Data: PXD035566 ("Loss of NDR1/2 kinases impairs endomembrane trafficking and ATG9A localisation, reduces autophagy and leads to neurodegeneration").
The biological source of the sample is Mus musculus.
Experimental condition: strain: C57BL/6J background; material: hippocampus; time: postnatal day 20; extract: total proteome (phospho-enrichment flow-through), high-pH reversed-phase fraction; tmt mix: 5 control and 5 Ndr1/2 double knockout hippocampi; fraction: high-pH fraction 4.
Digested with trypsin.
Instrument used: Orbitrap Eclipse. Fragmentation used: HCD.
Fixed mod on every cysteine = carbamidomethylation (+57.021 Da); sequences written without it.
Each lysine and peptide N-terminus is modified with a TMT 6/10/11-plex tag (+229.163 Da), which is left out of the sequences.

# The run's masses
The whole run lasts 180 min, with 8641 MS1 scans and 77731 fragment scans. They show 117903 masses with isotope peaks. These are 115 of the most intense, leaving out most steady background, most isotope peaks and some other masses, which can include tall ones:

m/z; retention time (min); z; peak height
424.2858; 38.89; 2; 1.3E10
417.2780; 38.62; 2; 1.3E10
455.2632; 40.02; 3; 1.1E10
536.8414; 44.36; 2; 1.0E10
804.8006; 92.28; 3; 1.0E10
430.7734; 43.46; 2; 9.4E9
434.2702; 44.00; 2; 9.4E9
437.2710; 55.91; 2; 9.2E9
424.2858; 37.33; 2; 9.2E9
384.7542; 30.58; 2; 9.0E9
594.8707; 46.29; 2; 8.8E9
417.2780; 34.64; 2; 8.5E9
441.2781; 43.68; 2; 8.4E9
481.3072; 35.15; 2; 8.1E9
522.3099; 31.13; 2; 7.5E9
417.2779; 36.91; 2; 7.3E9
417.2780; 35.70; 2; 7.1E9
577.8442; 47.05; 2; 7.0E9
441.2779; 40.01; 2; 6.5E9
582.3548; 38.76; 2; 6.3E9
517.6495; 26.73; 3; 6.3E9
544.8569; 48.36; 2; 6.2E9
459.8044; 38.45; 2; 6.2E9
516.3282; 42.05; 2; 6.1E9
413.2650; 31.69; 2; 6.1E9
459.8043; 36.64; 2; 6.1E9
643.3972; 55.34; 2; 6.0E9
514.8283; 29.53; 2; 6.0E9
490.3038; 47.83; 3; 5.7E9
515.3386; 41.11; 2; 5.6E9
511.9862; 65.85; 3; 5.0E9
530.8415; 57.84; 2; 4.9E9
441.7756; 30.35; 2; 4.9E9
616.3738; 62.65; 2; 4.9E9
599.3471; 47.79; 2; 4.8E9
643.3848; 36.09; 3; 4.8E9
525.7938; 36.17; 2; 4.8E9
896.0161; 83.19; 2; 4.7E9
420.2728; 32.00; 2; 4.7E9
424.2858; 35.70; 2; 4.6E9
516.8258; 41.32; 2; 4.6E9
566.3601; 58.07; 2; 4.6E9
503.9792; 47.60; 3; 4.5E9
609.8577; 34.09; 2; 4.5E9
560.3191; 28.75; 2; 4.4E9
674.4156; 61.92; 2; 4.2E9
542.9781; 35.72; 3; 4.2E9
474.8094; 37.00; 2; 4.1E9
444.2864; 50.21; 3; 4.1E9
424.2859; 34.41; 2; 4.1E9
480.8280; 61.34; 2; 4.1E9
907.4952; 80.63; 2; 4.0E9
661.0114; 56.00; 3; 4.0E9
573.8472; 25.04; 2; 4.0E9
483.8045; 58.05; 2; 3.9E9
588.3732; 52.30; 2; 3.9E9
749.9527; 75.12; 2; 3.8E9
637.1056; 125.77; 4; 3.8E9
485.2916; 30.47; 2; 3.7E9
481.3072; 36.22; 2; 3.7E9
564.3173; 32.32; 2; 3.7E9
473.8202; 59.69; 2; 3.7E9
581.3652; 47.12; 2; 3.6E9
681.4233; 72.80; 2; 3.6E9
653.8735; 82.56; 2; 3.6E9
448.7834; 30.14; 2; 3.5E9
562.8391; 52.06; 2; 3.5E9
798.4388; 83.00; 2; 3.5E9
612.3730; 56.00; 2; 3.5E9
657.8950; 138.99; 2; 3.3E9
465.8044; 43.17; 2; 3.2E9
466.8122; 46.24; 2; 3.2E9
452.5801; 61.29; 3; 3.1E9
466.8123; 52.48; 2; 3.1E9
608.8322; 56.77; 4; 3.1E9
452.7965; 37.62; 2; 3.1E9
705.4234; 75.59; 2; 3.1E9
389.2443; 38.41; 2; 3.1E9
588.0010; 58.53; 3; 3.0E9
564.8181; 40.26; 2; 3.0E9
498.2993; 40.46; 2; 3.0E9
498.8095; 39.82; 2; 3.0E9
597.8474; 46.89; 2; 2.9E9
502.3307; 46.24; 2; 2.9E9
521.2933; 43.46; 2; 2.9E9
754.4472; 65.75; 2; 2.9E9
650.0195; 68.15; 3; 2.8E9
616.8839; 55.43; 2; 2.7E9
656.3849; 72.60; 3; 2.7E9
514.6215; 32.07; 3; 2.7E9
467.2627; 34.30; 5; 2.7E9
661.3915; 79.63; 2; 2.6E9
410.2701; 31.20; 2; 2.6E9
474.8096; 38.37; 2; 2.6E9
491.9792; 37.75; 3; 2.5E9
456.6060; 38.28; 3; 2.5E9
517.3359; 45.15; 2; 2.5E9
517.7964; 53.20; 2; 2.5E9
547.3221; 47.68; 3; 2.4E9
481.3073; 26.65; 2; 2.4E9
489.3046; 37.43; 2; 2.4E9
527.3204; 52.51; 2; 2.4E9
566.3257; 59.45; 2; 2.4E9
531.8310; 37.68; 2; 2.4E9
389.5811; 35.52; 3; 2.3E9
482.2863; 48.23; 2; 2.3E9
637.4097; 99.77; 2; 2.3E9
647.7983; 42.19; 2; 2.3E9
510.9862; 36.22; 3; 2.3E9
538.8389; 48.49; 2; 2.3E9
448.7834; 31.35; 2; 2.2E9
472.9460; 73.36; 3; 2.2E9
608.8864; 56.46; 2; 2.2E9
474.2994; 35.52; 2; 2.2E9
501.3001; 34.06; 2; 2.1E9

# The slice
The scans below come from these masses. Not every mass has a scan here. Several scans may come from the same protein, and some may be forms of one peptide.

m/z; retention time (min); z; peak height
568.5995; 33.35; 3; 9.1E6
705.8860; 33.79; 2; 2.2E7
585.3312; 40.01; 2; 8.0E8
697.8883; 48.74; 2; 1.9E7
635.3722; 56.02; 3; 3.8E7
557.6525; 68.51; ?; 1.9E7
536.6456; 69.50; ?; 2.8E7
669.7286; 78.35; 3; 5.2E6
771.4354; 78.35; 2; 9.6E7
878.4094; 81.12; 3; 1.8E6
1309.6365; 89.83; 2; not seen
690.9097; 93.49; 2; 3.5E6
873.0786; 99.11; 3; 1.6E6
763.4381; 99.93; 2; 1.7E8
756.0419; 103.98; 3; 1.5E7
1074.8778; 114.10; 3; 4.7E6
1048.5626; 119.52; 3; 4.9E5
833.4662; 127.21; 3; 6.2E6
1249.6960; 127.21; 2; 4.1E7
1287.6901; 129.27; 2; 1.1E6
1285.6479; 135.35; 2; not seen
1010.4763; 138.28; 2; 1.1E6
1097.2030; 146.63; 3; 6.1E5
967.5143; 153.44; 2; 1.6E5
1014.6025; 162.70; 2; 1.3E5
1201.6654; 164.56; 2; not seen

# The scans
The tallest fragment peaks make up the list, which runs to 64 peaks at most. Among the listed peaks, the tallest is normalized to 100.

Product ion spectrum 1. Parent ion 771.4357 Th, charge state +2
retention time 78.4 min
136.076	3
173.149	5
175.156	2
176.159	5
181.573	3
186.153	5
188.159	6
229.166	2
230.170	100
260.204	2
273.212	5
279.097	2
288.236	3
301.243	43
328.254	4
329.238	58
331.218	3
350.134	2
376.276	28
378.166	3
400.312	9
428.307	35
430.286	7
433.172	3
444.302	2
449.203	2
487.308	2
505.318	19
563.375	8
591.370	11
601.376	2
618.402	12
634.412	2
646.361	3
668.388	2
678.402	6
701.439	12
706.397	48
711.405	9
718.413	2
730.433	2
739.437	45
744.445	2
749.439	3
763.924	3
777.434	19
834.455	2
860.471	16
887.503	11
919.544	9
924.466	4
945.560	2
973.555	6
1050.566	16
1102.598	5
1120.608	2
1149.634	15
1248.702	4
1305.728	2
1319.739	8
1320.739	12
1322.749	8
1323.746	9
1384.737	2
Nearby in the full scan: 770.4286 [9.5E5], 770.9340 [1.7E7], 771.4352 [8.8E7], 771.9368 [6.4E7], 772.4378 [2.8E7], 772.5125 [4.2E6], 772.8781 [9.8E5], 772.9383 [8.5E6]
Fragment ions: 136.076: immonium Y | 230.170: tag ion | 279.097: int. YD | 301.243: a1 | 329.238: b1 | 350.134: int. YDA | 376.276: y1 | 378.166: int. VYD | 400.312: a2 | 428.307: b2 | 449.203: int. VYDA | 487.308: y2-18 | 505.318: y2 | 563.375: a3 | 591.370: b3 | 601.376: y3-17 | 618.402: y3 | 678.402: a4 | 701.439: y4-64 | 706.397: b4 | 739.437: prec-64^2+ | 749.439: a5 | 777.434: b5 | 860.471: b6-64 | 887.503: y6-64 | 924.466: b6 | 973.555: b7-64 | 1050.566: y7-64 | 1102.598: b8-64 | 1149.634: y8-64
Shortlist:
1. VVYDAM[+15.9949]IEK: 0.99
Source protein: Receptor-type tyrosine-protein phosphatase zeta (Ptprz1, B9EKR1)

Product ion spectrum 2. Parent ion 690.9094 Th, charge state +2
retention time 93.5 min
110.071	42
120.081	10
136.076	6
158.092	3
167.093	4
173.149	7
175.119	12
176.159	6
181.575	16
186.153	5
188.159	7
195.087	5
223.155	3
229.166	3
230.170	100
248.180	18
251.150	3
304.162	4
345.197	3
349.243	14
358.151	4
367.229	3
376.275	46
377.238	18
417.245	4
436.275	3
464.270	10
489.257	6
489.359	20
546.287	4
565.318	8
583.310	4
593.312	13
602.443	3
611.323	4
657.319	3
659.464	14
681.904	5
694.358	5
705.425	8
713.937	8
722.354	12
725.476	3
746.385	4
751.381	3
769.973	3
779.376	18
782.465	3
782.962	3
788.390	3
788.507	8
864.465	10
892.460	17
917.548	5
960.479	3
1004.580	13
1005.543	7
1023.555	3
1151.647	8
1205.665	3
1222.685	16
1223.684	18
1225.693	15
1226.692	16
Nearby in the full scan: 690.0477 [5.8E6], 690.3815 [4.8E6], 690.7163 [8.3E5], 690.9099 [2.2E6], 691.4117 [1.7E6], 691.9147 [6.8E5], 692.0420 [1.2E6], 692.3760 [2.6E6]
Fragment ions: 120.081: immonium F | 230.170: tag ion | 349.243: a1 | 376.275: y1 | 377.238: b1 | 436.275: a2 | 464.270: b2 | 489.359: y2 | 565.318: a3 | 593.312: b3 | 602.443: y3 | 659.464: y4 | 681.904: prec-18^2+ | 694.358: a4 | 722.354: b4 | 751.381: a5 | 779.376: b5 | 788.507: y5 | 864.465: a6 | 892.460: b6 | 917.548: y6 | 1004.580: y7 | 1005.543: b7
Shortlist:
1. FSEQ[+0.9840]GLLK: 0.99
Source protein: Receptor-type tyrosine-protein phosphatase zeta (Ptprz1, B9EKR1)

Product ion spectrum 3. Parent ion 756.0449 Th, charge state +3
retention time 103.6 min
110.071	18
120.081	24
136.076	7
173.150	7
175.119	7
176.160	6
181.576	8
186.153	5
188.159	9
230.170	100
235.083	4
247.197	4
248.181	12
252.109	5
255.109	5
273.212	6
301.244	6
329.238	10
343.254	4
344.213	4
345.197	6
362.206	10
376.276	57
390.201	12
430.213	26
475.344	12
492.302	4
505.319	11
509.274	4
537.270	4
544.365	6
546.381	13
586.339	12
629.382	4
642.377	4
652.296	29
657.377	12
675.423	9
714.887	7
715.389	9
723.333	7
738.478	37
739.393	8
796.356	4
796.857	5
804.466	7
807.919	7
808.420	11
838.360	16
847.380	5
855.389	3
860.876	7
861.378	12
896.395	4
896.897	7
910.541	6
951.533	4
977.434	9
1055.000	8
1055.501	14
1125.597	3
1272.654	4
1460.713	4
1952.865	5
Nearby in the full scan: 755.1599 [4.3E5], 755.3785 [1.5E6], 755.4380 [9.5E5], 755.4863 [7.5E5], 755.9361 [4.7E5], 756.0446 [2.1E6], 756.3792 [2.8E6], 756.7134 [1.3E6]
Fragment ions: 120.081: immonium F | 230.170: tag ion | 362.206: a1 | 376.276: y1 | 390.201: b1 | 475.344: y2 | 509.274: a2 | 537.270: b2 | 546.381: y3 | 652.296: b3 | 675.423: y4 | 714.887: y10^2+ | 715.389: y10^2+ isotope | 723.333: b4 | 796.356: b11^2+ | 796.857: b11^2+ isotope | 804.466: y5 | 807.919: y12^2+ | 808.420: y12^2+ isotope | 838.360: b5 | 860.876: b12^2+ | 861.378: b12^2+ isotope | 896.395: b13^2+ | 896.897: b13^2+ isotope | 951.533: y6 | 977.434: b6-17 | 1125.597: y8
Shortlist:
1. CFDADRFSSFEEAVK: 0.99
Source protein: Receptor-type tyrosine-protein phosphatase zeta (Ptprz1, B9EKR1)

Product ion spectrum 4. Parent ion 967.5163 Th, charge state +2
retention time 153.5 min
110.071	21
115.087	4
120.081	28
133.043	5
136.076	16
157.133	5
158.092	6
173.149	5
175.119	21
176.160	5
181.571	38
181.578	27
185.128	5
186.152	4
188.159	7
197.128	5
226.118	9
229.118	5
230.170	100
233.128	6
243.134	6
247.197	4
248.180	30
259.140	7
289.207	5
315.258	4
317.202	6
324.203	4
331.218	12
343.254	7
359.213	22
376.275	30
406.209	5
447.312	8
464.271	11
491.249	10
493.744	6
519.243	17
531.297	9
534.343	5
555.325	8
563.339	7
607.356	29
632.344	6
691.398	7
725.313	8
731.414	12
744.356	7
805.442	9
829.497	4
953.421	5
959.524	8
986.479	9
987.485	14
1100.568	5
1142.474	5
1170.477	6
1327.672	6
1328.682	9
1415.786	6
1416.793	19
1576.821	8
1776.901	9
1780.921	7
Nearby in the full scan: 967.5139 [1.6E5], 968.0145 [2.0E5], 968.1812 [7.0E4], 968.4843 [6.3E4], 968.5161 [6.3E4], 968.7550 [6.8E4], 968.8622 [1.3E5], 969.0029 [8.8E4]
Fragment ions: 120.081: immonium F | 133.043: immonium C(cam) | 158.092: y1-17 | 175.119: y1 | 230.170: tag ion | 259.140: y2-17 | 331.218: a1 | 359.213: b1 | 406.209: y3-17 | 491.249: a2 | 519.243: b2 | 607.356: y5 | 744.356: b4 | 986.479: b6 | 1327.672: b9 | 1328.682: b9 isotope | 1415.786: y12
Shortlist:
1. ECPQLELLDLAFTR: 0.90
Source protein: CD180 antigen (Cd180, Q62192)

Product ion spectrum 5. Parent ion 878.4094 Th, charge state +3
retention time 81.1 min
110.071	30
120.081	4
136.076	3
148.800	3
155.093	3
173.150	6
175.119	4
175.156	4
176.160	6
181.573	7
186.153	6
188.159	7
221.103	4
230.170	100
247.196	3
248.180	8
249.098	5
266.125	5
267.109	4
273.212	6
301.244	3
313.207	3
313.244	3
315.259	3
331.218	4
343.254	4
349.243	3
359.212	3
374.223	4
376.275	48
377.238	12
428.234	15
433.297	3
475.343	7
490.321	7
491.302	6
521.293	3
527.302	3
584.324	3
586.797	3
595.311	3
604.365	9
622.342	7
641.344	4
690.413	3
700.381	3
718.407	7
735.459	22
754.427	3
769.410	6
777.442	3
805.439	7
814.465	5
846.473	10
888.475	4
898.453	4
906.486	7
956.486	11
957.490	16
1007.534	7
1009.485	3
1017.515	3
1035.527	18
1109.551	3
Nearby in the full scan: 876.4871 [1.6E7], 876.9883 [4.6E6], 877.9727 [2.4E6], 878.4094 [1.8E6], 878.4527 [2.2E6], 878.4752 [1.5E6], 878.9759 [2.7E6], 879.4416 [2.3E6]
Fragment ions: 110.071: immonium H | 120.081: immonium F | 230.170: tag ion | 349.243: a1 | 376.275: y1 | 377.238: b1 | 490.321: b2 | 491.302: y2 | 586.797: b8^2+ | 604.365: b3 | 622.342: y3 | 690.413: a4 | 718.407: b4 | 769.410: y4 | 777.442: a5 | 805.439: b5 | 888.475: b6-18 | 898.453: y5 | 906.486: b6 | 1007.534: a7 | 1009.485: y6-17 | 1017.515: b7-18 | 1035.527: b7 | 1109.551: y7-64
Shortlist:
1. FLNNSTEHQCM[+15.9949]QEFMDK: 0.99
Source protein: Histamine N-methyltransferase (Hnmt, Q91VF2)

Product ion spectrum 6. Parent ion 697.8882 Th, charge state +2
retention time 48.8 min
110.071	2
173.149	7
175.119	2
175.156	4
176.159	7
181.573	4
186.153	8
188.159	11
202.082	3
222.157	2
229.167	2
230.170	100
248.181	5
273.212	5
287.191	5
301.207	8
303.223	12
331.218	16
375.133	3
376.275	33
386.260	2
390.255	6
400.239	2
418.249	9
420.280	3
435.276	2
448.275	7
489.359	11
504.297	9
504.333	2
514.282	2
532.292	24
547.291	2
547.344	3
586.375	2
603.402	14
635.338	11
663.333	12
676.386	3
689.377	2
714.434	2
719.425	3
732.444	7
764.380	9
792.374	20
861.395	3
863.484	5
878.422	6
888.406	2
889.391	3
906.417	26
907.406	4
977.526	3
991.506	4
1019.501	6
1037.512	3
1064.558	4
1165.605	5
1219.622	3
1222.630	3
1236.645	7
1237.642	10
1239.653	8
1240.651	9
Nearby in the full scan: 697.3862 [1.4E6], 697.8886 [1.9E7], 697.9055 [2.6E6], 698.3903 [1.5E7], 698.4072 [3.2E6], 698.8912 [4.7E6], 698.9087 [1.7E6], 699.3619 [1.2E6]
Fragment ions: 202.082: int. SN | 230.170: tag ion | 303.223: a1 | 331.218: b1 | 375.133: int. NME | 376.275: y1 | 390.255: a2 | 400.239: b2-18 | 418.249: b2 | 489.359: y2 | 504.297: a3 | 514.282: b3-18 | 532.292: b3 | 586.375: y3-17 | 603.402: y3 | 635.338: a4 | 663.333: b4 | 689.377: prec-17^2+ | 714.434: y4-18 | 732.444: y4 | 764.380: a5 | 792.374: b5 | 863.484: y5 | 878.422: a6 | 888.406: b6-18 | 889.391: b6-17 | 906.417: b6 | 977.526: y6 | 991.506: a7 | 1019.501: b7 | 1064.558: y7
Shortlist:
1. TSNMENIK: 0.99
Source protein: Histamine N-methyltransferase (Hnmt, Q91VF2)

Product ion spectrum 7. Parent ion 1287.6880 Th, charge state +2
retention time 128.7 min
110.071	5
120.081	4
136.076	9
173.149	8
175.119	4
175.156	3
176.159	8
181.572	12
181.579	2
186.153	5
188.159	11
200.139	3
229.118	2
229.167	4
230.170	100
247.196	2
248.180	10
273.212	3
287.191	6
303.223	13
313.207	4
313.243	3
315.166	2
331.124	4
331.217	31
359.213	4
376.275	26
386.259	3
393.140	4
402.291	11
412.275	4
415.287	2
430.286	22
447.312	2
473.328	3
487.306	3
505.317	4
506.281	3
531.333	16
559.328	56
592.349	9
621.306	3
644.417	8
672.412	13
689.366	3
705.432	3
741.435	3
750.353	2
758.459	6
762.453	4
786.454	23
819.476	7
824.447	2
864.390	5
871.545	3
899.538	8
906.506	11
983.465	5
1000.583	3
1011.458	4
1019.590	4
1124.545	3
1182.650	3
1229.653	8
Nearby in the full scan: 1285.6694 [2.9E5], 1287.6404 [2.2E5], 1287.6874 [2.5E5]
Fragment ions: 136.076: immonium Y | 229.118: int. VE | 230.170: tag ion | 303.223: a1 | 315.166: int. LSGG | 331.124: int. TND | 331.217: b1 | 376.275: y1 | 393.140: int. NDY | 402.291: a2 | 412.275: b2-18 | 430.286: b2 | 487.306: y2-18 | 505.317: y2 | 531.333: a3 | 559.328: b3 | 592.349: y3 | 644.417: a4 | 672.412: b4 | 705.432: y4 | 758.459: a5 | 762.453: y5 | 786.454: b5 | 819.476: y6 | 871.545: a6 | 899.538: b6 | 906.506: y7 | 1000.583: b7 | 1019.590: y8 | 1182.650: y9 | 1229.653: b9
Shortlist:
1. TVEINLTNDYYLSGGLSEK: 0.99
Source protein: Receptor-type tyrosine-protein phosphatase zeta (Ptprz1, B9EKR1)

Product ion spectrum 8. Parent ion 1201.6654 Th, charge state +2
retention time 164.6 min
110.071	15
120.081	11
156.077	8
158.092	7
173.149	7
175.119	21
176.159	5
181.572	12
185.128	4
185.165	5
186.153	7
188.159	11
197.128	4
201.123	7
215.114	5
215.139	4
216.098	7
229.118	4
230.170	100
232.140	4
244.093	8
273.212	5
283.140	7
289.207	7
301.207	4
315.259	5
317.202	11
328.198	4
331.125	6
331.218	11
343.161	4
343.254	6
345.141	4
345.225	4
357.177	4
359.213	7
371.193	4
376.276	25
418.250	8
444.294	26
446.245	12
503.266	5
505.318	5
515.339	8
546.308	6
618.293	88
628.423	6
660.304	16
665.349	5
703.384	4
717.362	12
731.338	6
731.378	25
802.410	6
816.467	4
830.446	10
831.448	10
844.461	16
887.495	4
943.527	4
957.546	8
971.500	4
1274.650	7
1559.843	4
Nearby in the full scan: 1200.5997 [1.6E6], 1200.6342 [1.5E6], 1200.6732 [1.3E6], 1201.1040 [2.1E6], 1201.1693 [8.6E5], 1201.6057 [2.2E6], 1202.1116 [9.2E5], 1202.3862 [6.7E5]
Fragment ions: 158.092: y1-17 | 175.119: y1 | 215.114: y2-17 | 230.170: tag ion | 232.140: y2 | 289.207: a1 | 317.202: b1 | 328.198: y3-17 | 343.161: int. QDV | 345.141: int. SQE | 345.225: y3 | 357.177: int. LQD | 418.250: a2 | 444.294: y4 | 446.245: b2 | 503.266: b3 | 618.293: b4 | 703.384: a5 | 731.378: b5 | 816.467: a6 | 844.461: b6 | 887.495: y8 | 957.546: b7
Shortlist:
1. SEGDLILTLSQESLQDVLGR: 0.90
Source protein: E1A-binding protein p400 (Ep400, Q8CHI8)

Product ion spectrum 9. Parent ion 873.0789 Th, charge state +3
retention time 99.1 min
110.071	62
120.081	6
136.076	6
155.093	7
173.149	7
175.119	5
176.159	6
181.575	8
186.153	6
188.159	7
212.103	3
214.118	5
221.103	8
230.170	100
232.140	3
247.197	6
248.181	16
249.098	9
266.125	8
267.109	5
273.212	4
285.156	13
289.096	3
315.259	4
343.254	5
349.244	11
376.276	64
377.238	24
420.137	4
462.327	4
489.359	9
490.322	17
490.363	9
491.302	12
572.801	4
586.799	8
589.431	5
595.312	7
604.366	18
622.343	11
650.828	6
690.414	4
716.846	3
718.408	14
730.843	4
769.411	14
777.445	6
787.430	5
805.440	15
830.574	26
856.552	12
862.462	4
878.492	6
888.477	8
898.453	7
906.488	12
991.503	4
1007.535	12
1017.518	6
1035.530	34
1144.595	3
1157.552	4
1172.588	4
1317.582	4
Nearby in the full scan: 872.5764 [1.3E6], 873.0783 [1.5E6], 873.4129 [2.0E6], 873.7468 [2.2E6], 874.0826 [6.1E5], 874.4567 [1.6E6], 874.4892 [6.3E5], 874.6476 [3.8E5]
Relative to scan 5, the neutral mass is about 15.99 Da lighter. Recurring here: scan 5's b6, b7, b8^2+, y1, y2, y3, y4 and y5.
Fragment ions: 110.071: immonium H | 120.081: immonium F | 230.170: tag ion | 249.098: int. EH-18 | 266.125: int. HQ | 267.109: int. EH | 289.096: int. QC | 349.244: a1 | 376.276: y1 | 377.238: b1 | 420.137: int. QCM | 462.327: a2 | 490.322: b2 | 491.302: y2 | 586.799: b8^2+ | 604.366: b3 | 622.343: y3 | 650.828: b9^2+ | 690.414: a4 | 718.408: b4 | 730.843: b10^2+ | 769.411: y4 | 777.445: a5 | 787.430: b5-18 | 805.440: b5 | 878.492: a6 | 888.477: b6-18 | 898.453: y5 | 906.488: b6 | 1007.535: a7 | 1017.518: b7-18 | 1035.530: b7 | 1144.595: a8 | 1157.552: y7 | 1172.588: b8 | 1317.582: y8
Shortlist:
1. FLNNSTEHQCMQEFMDK: 0.99
Source protein: Histamine N-methyltransferase (Hnmt, Q91VF2)

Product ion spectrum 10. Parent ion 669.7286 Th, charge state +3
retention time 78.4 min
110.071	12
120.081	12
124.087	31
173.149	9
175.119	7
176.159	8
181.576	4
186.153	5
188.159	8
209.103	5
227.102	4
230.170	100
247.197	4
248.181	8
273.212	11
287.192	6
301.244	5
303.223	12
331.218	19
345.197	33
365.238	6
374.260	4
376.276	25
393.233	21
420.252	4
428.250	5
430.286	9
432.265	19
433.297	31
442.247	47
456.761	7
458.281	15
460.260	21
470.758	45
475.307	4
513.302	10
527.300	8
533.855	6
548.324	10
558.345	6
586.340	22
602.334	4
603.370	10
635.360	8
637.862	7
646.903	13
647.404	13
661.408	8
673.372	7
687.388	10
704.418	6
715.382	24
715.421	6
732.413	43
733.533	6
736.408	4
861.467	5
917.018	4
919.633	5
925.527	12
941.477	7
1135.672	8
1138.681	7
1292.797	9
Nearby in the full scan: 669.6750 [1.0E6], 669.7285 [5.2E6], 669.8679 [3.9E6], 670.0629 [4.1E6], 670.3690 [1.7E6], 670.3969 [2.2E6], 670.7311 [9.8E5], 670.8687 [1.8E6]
Fragment ions: 120.081: immonium F | 230.170: tag ion | 345.197: b1 | 376.276: y1 | 430.286: a2 | 458.281: b2 | 533.855: y5^2+ | 558.345: a3 | 586.340: b3 | 646.903: y7^2+ | 647.404: y7^2+ isotope | 687.388: a4 | 715.382: b4 | 733.533: y2 | 919.633: y4 | 941.477: b6 | 1292.797: y7
Shortlist:
1. DLQEPEFSVKK: 0.99
Source protein: Histamine N-methyltransferase (Hnmt, Q91VF2)

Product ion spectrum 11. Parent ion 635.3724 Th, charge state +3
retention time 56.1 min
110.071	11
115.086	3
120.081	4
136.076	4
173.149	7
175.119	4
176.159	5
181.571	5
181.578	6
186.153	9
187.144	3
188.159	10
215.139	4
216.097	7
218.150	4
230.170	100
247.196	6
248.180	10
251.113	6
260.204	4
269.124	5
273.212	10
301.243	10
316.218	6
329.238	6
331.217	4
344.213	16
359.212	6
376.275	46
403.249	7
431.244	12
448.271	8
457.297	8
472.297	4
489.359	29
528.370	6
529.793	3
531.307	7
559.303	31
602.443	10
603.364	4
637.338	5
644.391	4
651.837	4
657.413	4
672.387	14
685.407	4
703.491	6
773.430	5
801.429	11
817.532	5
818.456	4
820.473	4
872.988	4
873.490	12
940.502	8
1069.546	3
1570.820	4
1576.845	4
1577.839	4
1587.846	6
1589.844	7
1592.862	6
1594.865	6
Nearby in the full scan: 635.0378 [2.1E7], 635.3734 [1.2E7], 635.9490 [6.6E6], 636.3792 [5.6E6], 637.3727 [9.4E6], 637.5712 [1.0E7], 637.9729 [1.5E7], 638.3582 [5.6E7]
Fragment ions: no assignments
Shortlist: no peptide assigned
Part of the spectrum fits: NSQLERENTLLK/3 at m/z 635.04, with 376.275: y1 | 431.244: b2 | 489.359: y2 | 559.303: b3 | 602.443: y3 | 672.387: b4 | 703.491: y4 | 801.429: b5 | 817.532: y5

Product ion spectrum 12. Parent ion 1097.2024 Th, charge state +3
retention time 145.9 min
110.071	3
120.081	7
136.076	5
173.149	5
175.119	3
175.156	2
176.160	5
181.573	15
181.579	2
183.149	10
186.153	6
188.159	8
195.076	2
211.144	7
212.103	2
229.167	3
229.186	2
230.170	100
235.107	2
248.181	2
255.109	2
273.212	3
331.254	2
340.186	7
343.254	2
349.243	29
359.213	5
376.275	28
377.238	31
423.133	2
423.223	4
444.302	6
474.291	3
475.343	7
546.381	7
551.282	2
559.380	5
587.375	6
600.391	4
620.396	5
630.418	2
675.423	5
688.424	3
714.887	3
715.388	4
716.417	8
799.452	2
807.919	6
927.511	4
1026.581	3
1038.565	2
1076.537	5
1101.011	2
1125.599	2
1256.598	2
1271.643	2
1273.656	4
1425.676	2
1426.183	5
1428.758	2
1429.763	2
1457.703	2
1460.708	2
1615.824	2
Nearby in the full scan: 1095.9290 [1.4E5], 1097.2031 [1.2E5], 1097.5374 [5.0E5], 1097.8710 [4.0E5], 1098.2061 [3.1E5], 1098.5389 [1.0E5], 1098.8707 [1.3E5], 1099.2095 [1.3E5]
Against scan 3, this peptide measures about 1023.47 Da heavier. The peaks in common include that scan's y1, y2, y3, y4, y8, y10^2+ and y12^2+.
Fragment ions: 120.081: immonium F | 136.076: immonium Y | 230.170: tag ion | 340.186: int. PLE | 349.243: a1 | 376.275: y1 | 377.238: b1 | 423.133: int. CFD | 474.291: b2 | 475.343: y2 | 546.381: y3 | 559.380: a3 | 587.375: b3 | 675.423: y4 | 688.424: a4 | 714.887: y10^2+ | 715.388: y10^2+ isotope | 716.417: b4 | 799.452: b5-64 | 807.919: y12^2+ | 927.511: b6-64 | 1026.581: b7-64 | 1038.565: y7 | 1125.599: y8 | 1428.758: y10 | 1429.763: y10 isotope
Shortlist:
1. FPLEM[+15.9949]QVYCFDADRFSSFEEAVK: 0.99
Source protein: Receptor-type tyrosine-protein phosphatase zeta (Ptprz1, B9EKR1)

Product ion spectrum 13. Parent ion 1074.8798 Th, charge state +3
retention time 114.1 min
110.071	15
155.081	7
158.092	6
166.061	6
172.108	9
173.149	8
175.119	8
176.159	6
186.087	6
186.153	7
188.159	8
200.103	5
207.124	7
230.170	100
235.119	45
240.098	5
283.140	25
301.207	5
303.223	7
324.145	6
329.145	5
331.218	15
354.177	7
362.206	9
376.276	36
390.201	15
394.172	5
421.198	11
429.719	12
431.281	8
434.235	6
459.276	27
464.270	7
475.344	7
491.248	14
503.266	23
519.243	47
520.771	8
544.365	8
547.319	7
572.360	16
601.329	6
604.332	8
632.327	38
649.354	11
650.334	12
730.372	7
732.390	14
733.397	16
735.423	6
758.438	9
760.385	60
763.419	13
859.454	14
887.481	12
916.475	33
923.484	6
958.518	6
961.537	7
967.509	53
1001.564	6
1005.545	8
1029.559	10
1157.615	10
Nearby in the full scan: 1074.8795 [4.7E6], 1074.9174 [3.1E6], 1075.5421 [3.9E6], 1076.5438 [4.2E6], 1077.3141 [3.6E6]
Fragment ions: 110.071: immonium H | 158.092: y1-17 | 175.119: y1 | 230.170: tag ion | 283.140: int. QPG | 329.145: int. QAE | 354.177: int. PGQA | 362.206: a1 | 390.201: b1 | 421.198: int. PHW | 434.235: y4 | 491.248: a2 | 519.243: b2 | 547.319: y5 | 604.332: a3 | 632.327: b3 | 732.390: a4 | 733.397: y6 | 760.385: b4 | 859.454: b5 | 916.475: b6 | 967.509: y8 | 1001.564: a7 | 1029.559: b7 | 1157.615: b8
Shortlist:
1. CELQVGLQPGQAEQLTASDPHWLTTGR selected as M+1: 0.90
Probable co-eluting peptide: TGDFLIEVNNENVVK/2 at m/z 1075.10, with 376.276: y1 | 475.344: y2 | 503.266: b3 | 650.334: b4 | 763.419: b5 | 1005.545: b7

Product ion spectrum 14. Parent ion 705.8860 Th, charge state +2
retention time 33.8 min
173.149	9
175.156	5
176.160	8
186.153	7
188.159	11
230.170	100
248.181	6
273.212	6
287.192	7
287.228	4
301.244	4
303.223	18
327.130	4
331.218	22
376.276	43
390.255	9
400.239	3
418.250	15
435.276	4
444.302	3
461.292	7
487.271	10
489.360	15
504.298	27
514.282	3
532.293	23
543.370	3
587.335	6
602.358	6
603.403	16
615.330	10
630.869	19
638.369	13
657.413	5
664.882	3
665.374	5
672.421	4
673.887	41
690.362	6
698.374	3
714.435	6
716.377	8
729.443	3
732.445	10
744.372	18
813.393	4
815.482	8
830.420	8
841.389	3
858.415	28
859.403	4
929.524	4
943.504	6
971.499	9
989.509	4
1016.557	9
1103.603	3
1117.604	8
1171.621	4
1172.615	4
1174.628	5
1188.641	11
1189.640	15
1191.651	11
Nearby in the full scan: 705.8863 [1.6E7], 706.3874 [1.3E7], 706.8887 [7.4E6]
Compared with scan 6, this peptide measures about 16.00 Da heavier. Shared peaks include scan 6's b1, b2, b3, y1, y2, y3 and y4.
Fragment ions: 230.170: tag ion | 303.223: a1 | 331.218: b1 | 376.276: y1 | 390.255: a2 | 400.239: b2-18 | 418.250: b2 | 489.360: y2 | 504.298: a3 | 514.282: b3-18 | 532.293: b3 | 603.403: y3 | 615.330: b4-64 | 673.887: prec-64^2+ | 714.435: y4-18 | 732.445: y4 | 744.372: b5-64 | 815.482: y5-64 | 858.415: b6-64 | 929.524: y6-64 | 971.499: b7-64 | 1016.557: y7-64
Shortlist:
1. TSNM[+15.9949]ENIK: 0.99
Source protein: Histamine N-methyltransferase (Hnmt, Q91VF2)

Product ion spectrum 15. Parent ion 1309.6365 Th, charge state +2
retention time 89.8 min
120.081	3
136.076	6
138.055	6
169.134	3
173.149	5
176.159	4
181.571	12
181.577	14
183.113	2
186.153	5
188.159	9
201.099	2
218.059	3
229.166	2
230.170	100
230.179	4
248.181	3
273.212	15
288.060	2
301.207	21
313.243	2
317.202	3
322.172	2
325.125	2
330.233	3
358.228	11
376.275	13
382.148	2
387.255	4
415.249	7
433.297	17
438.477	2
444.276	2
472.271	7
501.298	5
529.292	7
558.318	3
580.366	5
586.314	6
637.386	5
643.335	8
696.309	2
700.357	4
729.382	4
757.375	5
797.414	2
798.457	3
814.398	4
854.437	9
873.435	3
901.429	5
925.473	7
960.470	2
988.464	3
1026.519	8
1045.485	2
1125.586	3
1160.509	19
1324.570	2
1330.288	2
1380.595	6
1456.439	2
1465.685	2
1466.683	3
Fragment ions: 120.081: immonium F | 136.076: immonium Y | 218.059: int. GC | 230.170: tag ion | 273.212: a1 | 301.207: b1 | 330.233: a2 | 358.228: b2 | 376.275: y1 | 387.255: a3 | 415.249: b3 | 433.297: y2 | 444.276: a4 | 472.271: b4 | 501.298: a5 | 529.292: b5 | 558.318: a6 | 580.366: y3 | 586.314: b6 | 637.386: y4 | 643.335: b7 | 700.357: b8 | 729.382: a9 | 757.375: b9 | 797.414: y5 | 814.398: b10 | 854.437: y6 | 873.435: a11 | 901.429: b11 | 925.473: y7 | 960.470: a12 | 988.464: b12 | 1026.519: y8 | 1045.485: b13 | 1125.586: y9 | 1160.509: b14 | 1380.595: b16
Shortlist:
1. AGGGGGGGGGSSGDYGLVTAGCGFGK: 0.99
Source protein: Protein phosphatase PTC7 homolog (Pptc7, Q6NVE9)

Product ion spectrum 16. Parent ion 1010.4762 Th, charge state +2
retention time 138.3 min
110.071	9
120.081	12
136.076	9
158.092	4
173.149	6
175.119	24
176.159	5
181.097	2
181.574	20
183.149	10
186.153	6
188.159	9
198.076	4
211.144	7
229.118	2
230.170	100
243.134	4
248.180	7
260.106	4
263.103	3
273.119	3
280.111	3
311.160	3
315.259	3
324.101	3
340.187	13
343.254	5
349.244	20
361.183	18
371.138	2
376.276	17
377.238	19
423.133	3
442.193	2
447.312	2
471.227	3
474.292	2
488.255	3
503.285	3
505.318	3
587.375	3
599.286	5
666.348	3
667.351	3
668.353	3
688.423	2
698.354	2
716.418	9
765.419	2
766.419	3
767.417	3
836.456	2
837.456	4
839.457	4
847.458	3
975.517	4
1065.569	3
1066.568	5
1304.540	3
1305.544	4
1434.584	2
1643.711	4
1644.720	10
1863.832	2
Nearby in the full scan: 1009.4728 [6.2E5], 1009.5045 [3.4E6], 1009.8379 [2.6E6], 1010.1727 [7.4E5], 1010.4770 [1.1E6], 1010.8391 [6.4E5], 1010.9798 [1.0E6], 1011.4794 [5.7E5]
Compared with scan 12, this peptide measures about 1269.65 Da lighter. Recurring here: scan 12's b1, b2, b3 and b4.
Fragment ions: 120.081: immonium F | 136.076: immonium Y | 158.092: y1-17 | 175.119: y1 | 230.170: tag ion | 273.119: y2-17 | 340.187: int. PLE | 349.244: a1 | 361.183: y3 | 377.238: b1 | 423.133: int. CFD | 471.227: int. PLEM | 474.292: b2 | 587.375: b3 | 599.286: int. PLEMQ | 688.423: a4 | 698.354: int. PLEMQV | 716.418: b4 | 847.458: b5 | 975.517: b6 | 1304.540: y10 | 1643.711: y13
Shortlist:
1. FPLEMQVYCFDADR: 0.99
Source protein: Receptor-type tyrosine-protein phosphatase zeta (Ptprz1, B9EKR1)

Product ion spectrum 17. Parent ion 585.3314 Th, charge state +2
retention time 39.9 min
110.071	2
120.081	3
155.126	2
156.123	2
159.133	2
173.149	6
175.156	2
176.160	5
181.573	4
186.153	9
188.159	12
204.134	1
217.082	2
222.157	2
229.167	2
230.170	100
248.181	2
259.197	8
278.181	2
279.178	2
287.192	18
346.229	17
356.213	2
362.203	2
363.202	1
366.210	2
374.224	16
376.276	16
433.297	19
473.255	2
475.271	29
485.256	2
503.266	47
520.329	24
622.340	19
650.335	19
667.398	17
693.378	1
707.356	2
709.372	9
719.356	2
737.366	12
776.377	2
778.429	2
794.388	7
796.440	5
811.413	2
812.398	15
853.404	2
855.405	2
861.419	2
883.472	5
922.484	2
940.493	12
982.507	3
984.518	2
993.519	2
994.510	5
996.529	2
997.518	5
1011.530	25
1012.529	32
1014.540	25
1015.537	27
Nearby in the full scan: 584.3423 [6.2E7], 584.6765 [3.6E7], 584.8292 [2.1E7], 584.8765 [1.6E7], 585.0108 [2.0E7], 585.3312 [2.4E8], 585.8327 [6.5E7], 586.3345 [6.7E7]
Fragment ions: 120.081: immonium F | 217.082: int. SE | 230.170: tag ion | 259.197: a1 | 287.192: b1 | 346.229: a2 | 356.213: b2-18 | 374.224: b2 | 376.276: y1 | 433.297: y2 | 475.271: a3 | 485.256: b3-18 | 503.266: b3 | 520.329: y3 | 622.340: a4 | 650.335: b4 | 667.398: y4 | 709.372: a5 | 719.356: b5-18 | 737.366: b5 | 776.377: b6-18 | 778.429: y5-18 | 794.388: b6 | 796.440: y5 | 883.472: y6
Shortlist:
1. GSEFSGK: 0.99
Source protein: Receptor-type tyrosine-protein phosphatase zeta (Ptprz1, B9EKR1)

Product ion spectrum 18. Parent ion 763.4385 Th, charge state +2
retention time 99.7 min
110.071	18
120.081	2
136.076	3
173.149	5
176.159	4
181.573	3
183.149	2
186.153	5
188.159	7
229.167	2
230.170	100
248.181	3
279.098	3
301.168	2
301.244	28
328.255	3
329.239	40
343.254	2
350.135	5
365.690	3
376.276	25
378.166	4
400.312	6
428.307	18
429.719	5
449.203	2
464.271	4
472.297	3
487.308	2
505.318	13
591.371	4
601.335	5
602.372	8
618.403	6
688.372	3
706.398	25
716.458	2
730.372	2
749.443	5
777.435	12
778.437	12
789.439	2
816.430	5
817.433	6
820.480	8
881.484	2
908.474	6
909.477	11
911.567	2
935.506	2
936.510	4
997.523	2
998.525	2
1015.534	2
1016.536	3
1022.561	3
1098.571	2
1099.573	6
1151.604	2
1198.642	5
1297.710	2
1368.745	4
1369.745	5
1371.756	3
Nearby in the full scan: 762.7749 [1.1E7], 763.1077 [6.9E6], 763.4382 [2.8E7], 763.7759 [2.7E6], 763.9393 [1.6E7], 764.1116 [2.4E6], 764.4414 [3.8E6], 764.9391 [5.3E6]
Against scan 1, this peptide measures about 15.99 Da lighter. The peaks in common include scan 1's b1, b2, b3, b4, b5, y1, y2 and y3. Shifted by that mass: that scan's b6 to 908.474.
Fragment ions: 136.076: immonium Y | 230.170: tag ion | 279.098: int. YD | 301.244: a1 | 329.239: b1 | 350.135: int. YDA | 376.276: y1 | 378.166: int. VYD | 400.312: a2 | 428.307: b2 | 449.203: int. VYDA | 487.308: y2-18 | 505.318: y2 | 591.371: b3 | 618.403: y3 | 706.398: b4 | 749.443: y4 | 777.435: b5 | 820.480: y5 | 908.474: b6 | 935.506: y6 | 1098.571: y7
Shortlist:
1. VVYDAMIEK: 0.99
Source protein: Receptor-type tyrosine-protein phosphatase zeta (Ptprz1, B9EKR1)
Probable co-eluting peptide: LEESQPTHLIPPLPEK/3 at m/z 762.77, with 472.297: b2 | 601.335: b3 | 602.372: y3 | 688.372: b4 | 816.430: b5

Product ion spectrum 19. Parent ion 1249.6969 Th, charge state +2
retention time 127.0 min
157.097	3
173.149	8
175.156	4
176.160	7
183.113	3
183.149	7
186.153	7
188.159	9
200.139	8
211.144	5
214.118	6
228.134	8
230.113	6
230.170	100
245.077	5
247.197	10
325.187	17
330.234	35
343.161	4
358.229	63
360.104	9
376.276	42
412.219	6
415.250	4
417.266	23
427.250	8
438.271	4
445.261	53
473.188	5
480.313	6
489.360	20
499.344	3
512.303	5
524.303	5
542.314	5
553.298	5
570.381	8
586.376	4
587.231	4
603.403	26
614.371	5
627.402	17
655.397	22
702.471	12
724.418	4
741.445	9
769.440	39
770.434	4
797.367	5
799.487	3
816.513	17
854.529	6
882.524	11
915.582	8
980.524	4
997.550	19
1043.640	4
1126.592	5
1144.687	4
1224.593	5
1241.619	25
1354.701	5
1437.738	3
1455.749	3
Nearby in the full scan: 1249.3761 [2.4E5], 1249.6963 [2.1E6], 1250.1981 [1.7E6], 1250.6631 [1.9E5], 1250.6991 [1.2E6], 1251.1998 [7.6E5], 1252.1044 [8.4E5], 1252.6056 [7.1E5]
Fragment ions: 183.149: int. PI-28 | 200.139: int. IN-28 | 211.144: int. PI | 214.118: int. VN | 228.134: int. IN | 230.113: int. TQ | 230.170: tag ion | 245.077: int. DE | 325.187: int. PIN | 330.234: a1 | 343.161: int. NID | 358.229: b1 | 360.104: int. DED | 376.276: y1 | 412.219: int. SPIN | 417.266: a2 | 427.250: b2-18 | 438.271: int. PINI | 445.261: b2 | 473.188: int. IDED | 489.360: y2 | 524.303: b3-18 | 542.314: b3 | 553.298: int. PINID | 586.376: y3-17 | 603.403: y3 | 627.402: a4 | 655.397: b4 | 702.471: y4 | 741.445: a5 | 769.440: b5 | 799.487: y5-17 | 816.513: y5 | 854.529: a6 | 882.524: b6 | 915.582: y6 | 980.524: b7-17 | 997.550: b7 | 1043.640: y7 | 1126.592: b8 | 1144.687: y8 | 1224.593: b9-17 | 1241.619: b9 | 1354.701: b10 | 1437.738: b11-18 | 1455.749: b11
Shortlist:
1. QSPINIDEDLTQVNVNLK: 0.99
Source protein: Receptor-type tyrosine-protein phosphatase zeta (Ptprz1, B9EKR1)

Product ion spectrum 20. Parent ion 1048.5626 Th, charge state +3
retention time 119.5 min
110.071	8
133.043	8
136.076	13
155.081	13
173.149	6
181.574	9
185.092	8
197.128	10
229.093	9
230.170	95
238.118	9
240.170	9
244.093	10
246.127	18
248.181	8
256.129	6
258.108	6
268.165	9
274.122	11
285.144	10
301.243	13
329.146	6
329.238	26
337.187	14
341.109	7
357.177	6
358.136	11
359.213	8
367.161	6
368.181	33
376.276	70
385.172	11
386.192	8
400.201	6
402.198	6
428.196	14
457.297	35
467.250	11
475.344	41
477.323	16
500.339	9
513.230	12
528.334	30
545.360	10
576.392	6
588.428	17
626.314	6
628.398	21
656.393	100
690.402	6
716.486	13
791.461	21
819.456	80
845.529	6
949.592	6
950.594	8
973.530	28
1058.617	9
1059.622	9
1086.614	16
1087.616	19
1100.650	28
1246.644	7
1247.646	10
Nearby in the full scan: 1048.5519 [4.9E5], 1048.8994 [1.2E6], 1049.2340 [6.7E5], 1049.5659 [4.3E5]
Fragment ions: 133.043: immonium C(cam) | 136.076: immonium Y | 155.081: int. PG | 185.092: int. PS | 229.093: int. NN | 230.170: tag ion | 238.118: int. PSA-18 | 244.093: int. NE | 246.127: int. IC-28 | 256.129: int. PSA | 258.108: int. EQ | 268.165: int. PGI | 274.122: int. IC | 301.243: a1 | 329.146: int. AEQ | 329.238: b1 | 358.136: int. NNE | 376.276: y1 | 385.172: int. EPSA | 428.196: int. PGIC | 457.297: b2 | 475.344: y2 | 500.339: a3 | 513.230: int. PSAEQ | 528.334: b3 | 588.428: y3 | 626.314: int. PSAEQI | 628.398: a4 | 656.393: b4 | 716.486: y4 | 791.461: a5 | 819.456: b5 | 845.529: y5 | 973.530: b7 | 1058.617: a8 | 1059.622: a8 isotope | 1086.614: b8 | 1087.616: b8 isotope | 1100.650: y8 | 1246.644: b9 | 1247.646: b9 isotope
Shortlist:
1. VQAQYPGICINNEVVEPSAEQIVK: 0.99
Source protein: Histamine N-methyltransferase (Hnmt, Q91VF2)

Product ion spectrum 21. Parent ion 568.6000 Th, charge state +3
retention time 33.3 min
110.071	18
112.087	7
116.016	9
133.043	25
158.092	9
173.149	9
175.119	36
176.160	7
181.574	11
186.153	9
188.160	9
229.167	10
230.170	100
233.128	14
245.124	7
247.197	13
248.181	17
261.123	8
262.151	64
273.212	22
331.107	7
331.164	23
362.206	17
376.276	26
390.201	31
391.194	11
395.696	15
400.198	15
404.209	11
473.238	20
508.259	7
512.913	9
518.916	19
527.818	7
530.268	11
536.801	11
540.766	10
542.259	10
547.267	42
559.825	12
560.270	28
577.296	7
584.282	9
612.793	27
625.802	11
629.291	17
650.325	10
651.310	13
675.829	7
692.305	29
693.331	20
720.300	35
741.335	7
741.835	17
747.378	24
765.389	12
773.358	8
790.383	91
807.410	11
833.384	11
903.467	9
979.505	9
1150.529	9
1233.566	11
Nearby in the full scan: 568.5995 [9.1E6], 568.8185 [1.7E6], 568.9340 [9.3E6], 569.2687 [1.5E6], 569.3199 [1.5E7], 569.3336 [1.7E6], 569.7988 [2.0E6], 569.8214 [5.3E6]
Fragment ions: 112.087: immonium R-17 | 133.043: immonium C(cam) | 158.092: y1-17 | 175.119: y1 | 230.170: tag ion | 245.124: y2-17 | 262.151: y2 | 362.206: a1 | 390.201: b1 | 391.194: y3 | 395.696: y6-17^2+ | 404.209: y6^2+ | 473.238: b2-64 | 530.268: y4-17 | 540.766: y8^2+ | 547.267: prec-64^3+ | 560.270: b3-64 | 584.282: y9^2+ | 693.331: y5-17 | 720.300: b4-64 | 790.383: y6-17 | 807.410: y6 | 833.384: b5-64 | 903.467: y7-17 | 1150.529: y9-17
Shortlist:
1. CM[+15.9949]SCLPYRESR: 0.99
Source protein: Receptor-type tyrosine-protein phosphatase zeta (Ptprz1, B9EKR1)

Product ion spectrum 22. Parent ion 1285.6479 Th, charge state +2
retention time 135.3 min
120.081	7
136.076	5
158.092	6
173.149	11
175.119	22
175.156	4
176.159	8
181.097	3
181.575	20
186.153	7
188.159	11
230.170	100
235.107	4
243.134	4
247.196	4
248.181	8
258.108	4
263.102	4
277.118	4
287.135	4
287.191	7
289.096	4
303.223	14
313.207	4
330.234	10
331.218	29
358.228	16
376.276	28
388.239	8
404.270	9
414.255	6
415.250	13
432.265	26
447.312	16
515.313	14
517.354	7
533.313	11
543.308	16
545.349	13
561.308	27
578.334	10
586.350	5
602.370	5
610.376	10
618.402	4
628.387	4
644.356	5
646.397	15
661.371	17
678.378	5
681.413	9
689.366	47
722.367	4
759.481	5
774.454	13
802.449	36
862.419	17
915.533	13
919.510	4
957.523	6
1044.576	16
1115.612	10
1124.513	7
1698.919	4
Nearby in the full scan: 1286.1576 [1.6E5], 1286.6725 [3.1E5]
Fragment ions: 120.081: immonium F | 158.092: y1-17 | 175.119: y1 | 230.170: tag ion | 287.135: int. SQA | 303.223: a1 | 331.218: b1 | 404.270: a2 | 414.255: b2-18 | 432.265: b2 | 517.354: a3 | 545.349: b3 | 618.402: a4 | 628.387: b4-18 | 646.397: b4 | 759.481: b5 | 862.419: y7 | 919.510: b6 | 1124.513: y9
Shortlist:
1. TTLTLCVEAIDFDSQACQLR: 0.90
Source protein: Protein pelota homolog (Pelo, Q80X73)
Probable co-eluting peptide: TTEQLIEAVNNGDFEAYAK/2 at m/z 1286.17, with 376.276: y1 | 447.312: y2 | 561.308: b3 | 610.376: y3 | 681.413: y4 | 689.366: b4 | 802.449: b5 | 915.533: b6 | 957.523: y6 | 1044.576: b7 | 1115.612: b8

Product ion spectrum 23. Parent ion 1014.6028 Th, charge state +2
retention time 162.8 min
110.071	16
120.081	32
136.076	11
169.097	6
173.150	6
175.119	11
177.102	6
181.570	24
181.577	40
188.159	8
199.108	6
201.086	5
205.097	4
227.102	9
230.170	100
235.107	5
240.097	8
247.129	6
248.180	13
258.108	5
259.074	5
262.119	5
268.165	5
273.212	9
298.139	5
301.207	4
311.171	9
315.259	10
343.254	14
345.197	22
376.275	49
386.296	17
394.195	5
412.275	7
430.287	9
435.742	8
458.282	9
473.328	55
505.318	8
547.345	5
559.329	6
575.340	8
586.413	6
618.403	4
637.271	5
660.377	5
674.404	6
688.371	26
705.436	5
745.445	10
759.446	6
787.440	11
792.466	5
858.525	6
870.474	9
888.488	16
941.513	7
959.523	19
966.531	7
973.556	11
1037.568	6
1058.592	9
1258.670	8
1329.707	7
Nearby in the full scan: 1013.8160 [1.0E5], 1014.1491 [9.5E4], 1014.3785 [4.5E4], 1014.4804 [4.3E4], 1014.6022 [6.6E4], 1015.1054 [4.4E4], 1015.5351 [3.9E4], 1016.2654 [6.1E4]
Fragment ions: 230.170: tag ion | 345.197: b1 | 376.275: y1 | 430.287: a2 | 458.282: b2 | 473.328: y2 | 559.329: b3 | 586.413: y3 | 660.377: a4 | 688.371: b4 | 759.446: a5 | 787.440: b5 | 870.474: b6-18 | 888.488: b6 | 941.513: b7-18 | 959.523: b7 | 1058.592: b8 | 1258.670: b10 | 1329.707: b11
Shortlist:
1. DITEVTAVAEAILPK: 0.99
Source protein: E1A-binding protein p400 (Ep400, Q8CHI8)

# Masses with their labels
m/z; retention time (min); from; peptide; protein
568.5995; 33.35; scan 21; CM[+15.9949]SCLPYRESR; Ptprz1
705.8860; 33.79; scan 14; TSNM[+15.9949]ENIK; Hnmt
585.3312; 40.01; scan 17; GSEFSGK; Ptprz1
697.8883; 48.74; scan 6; TSNMENIK; Hnmt
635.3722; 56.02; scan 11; unlabelled; -
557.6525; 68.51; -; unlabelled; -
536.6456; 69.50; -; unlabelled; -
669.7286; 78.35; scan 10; DLQEPEFSVKK; Hnmt
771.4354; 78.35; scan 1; VVYDAM[+15.9949]IEK; Ptprz1
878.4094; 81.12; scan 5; FLNNSTEHQCM[+15.9949]QEFMDK; Hnmt
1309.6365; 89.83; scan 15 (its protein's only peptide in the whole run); AGGGGGGGGGSSGDYGLVTAGCGFGK; Pptc7 (rests on one peptide)
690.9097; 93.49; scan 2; FSEQ[+0.9840]GLLK; Ptprz1
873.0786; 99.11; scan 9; FLNNSTEHQCMQEFMDK; Hnmt
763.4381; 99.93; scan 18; VVYDAMIEK; Ptprz1
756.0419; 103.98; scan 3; CFDADRFSSFEEAVK; Ptprz1
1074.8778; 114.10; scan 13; CELQVGLQPGQAEQLTASDPHWLTTGR selected as M+1; -
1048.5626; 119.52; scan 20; VQAQYPGICINNEVVEPSAEQIVK; Hnmt
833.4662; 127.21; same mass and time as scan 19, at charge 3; QSPINIDEDLTQVNVNLK; Ptprz1
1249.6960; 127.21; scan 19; QSPINIDEDLTQVNVNLK; Ptprz1
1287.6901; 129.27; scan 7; TVEINLTNDYYLSGGLSEK; Ptprz1
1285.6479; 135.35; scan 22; TTLTLCVEAIDFDSQACQLR; Pelo
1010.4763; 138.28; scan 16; FPLEMQVYCFDADR; Ptprz1
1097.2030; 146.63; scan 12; FPLEM[+15.9949]QVYCFDADRFSSFEEAVK; Ptprz1
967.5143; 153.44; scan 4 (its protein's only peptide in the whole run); ECPQLELLDLAFTR; Cd180 (rests on one peptide)
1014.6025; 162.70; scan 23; DITEVTAVAEAILPK; Ep400
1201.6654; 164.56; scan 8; SEGDLILTLSQESLQDVLGR; Ep400

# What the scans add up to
- Scans 1, 2, 3, 7, 12, 16, 17, 18, 19 and 21: 9 peptides of Receptor-type tyrosine-protein phosphatase zeta (Ptprz1, B9EKR1). These scans cover residues 61-78, 101-119, 149-171, 337-345, 486-492, 1276-1283 and 1448-1458 of its 2312 residues.
- Scans 5, 6, 9, 10, 14 and 20: 4 peptides of Histamine N-methyltransferase (Hnmt, Q91VF2). These scans cover residues 22-38, 74-97, 105-112 and 266-276 of its 295 residues.
- Scans 8 and 23: 2 peptides of E1A-binding protein p400 (Ep400, Q8CHI8). These scans cover residues 1055-1069 and 1727-1746 of its 3072 residues.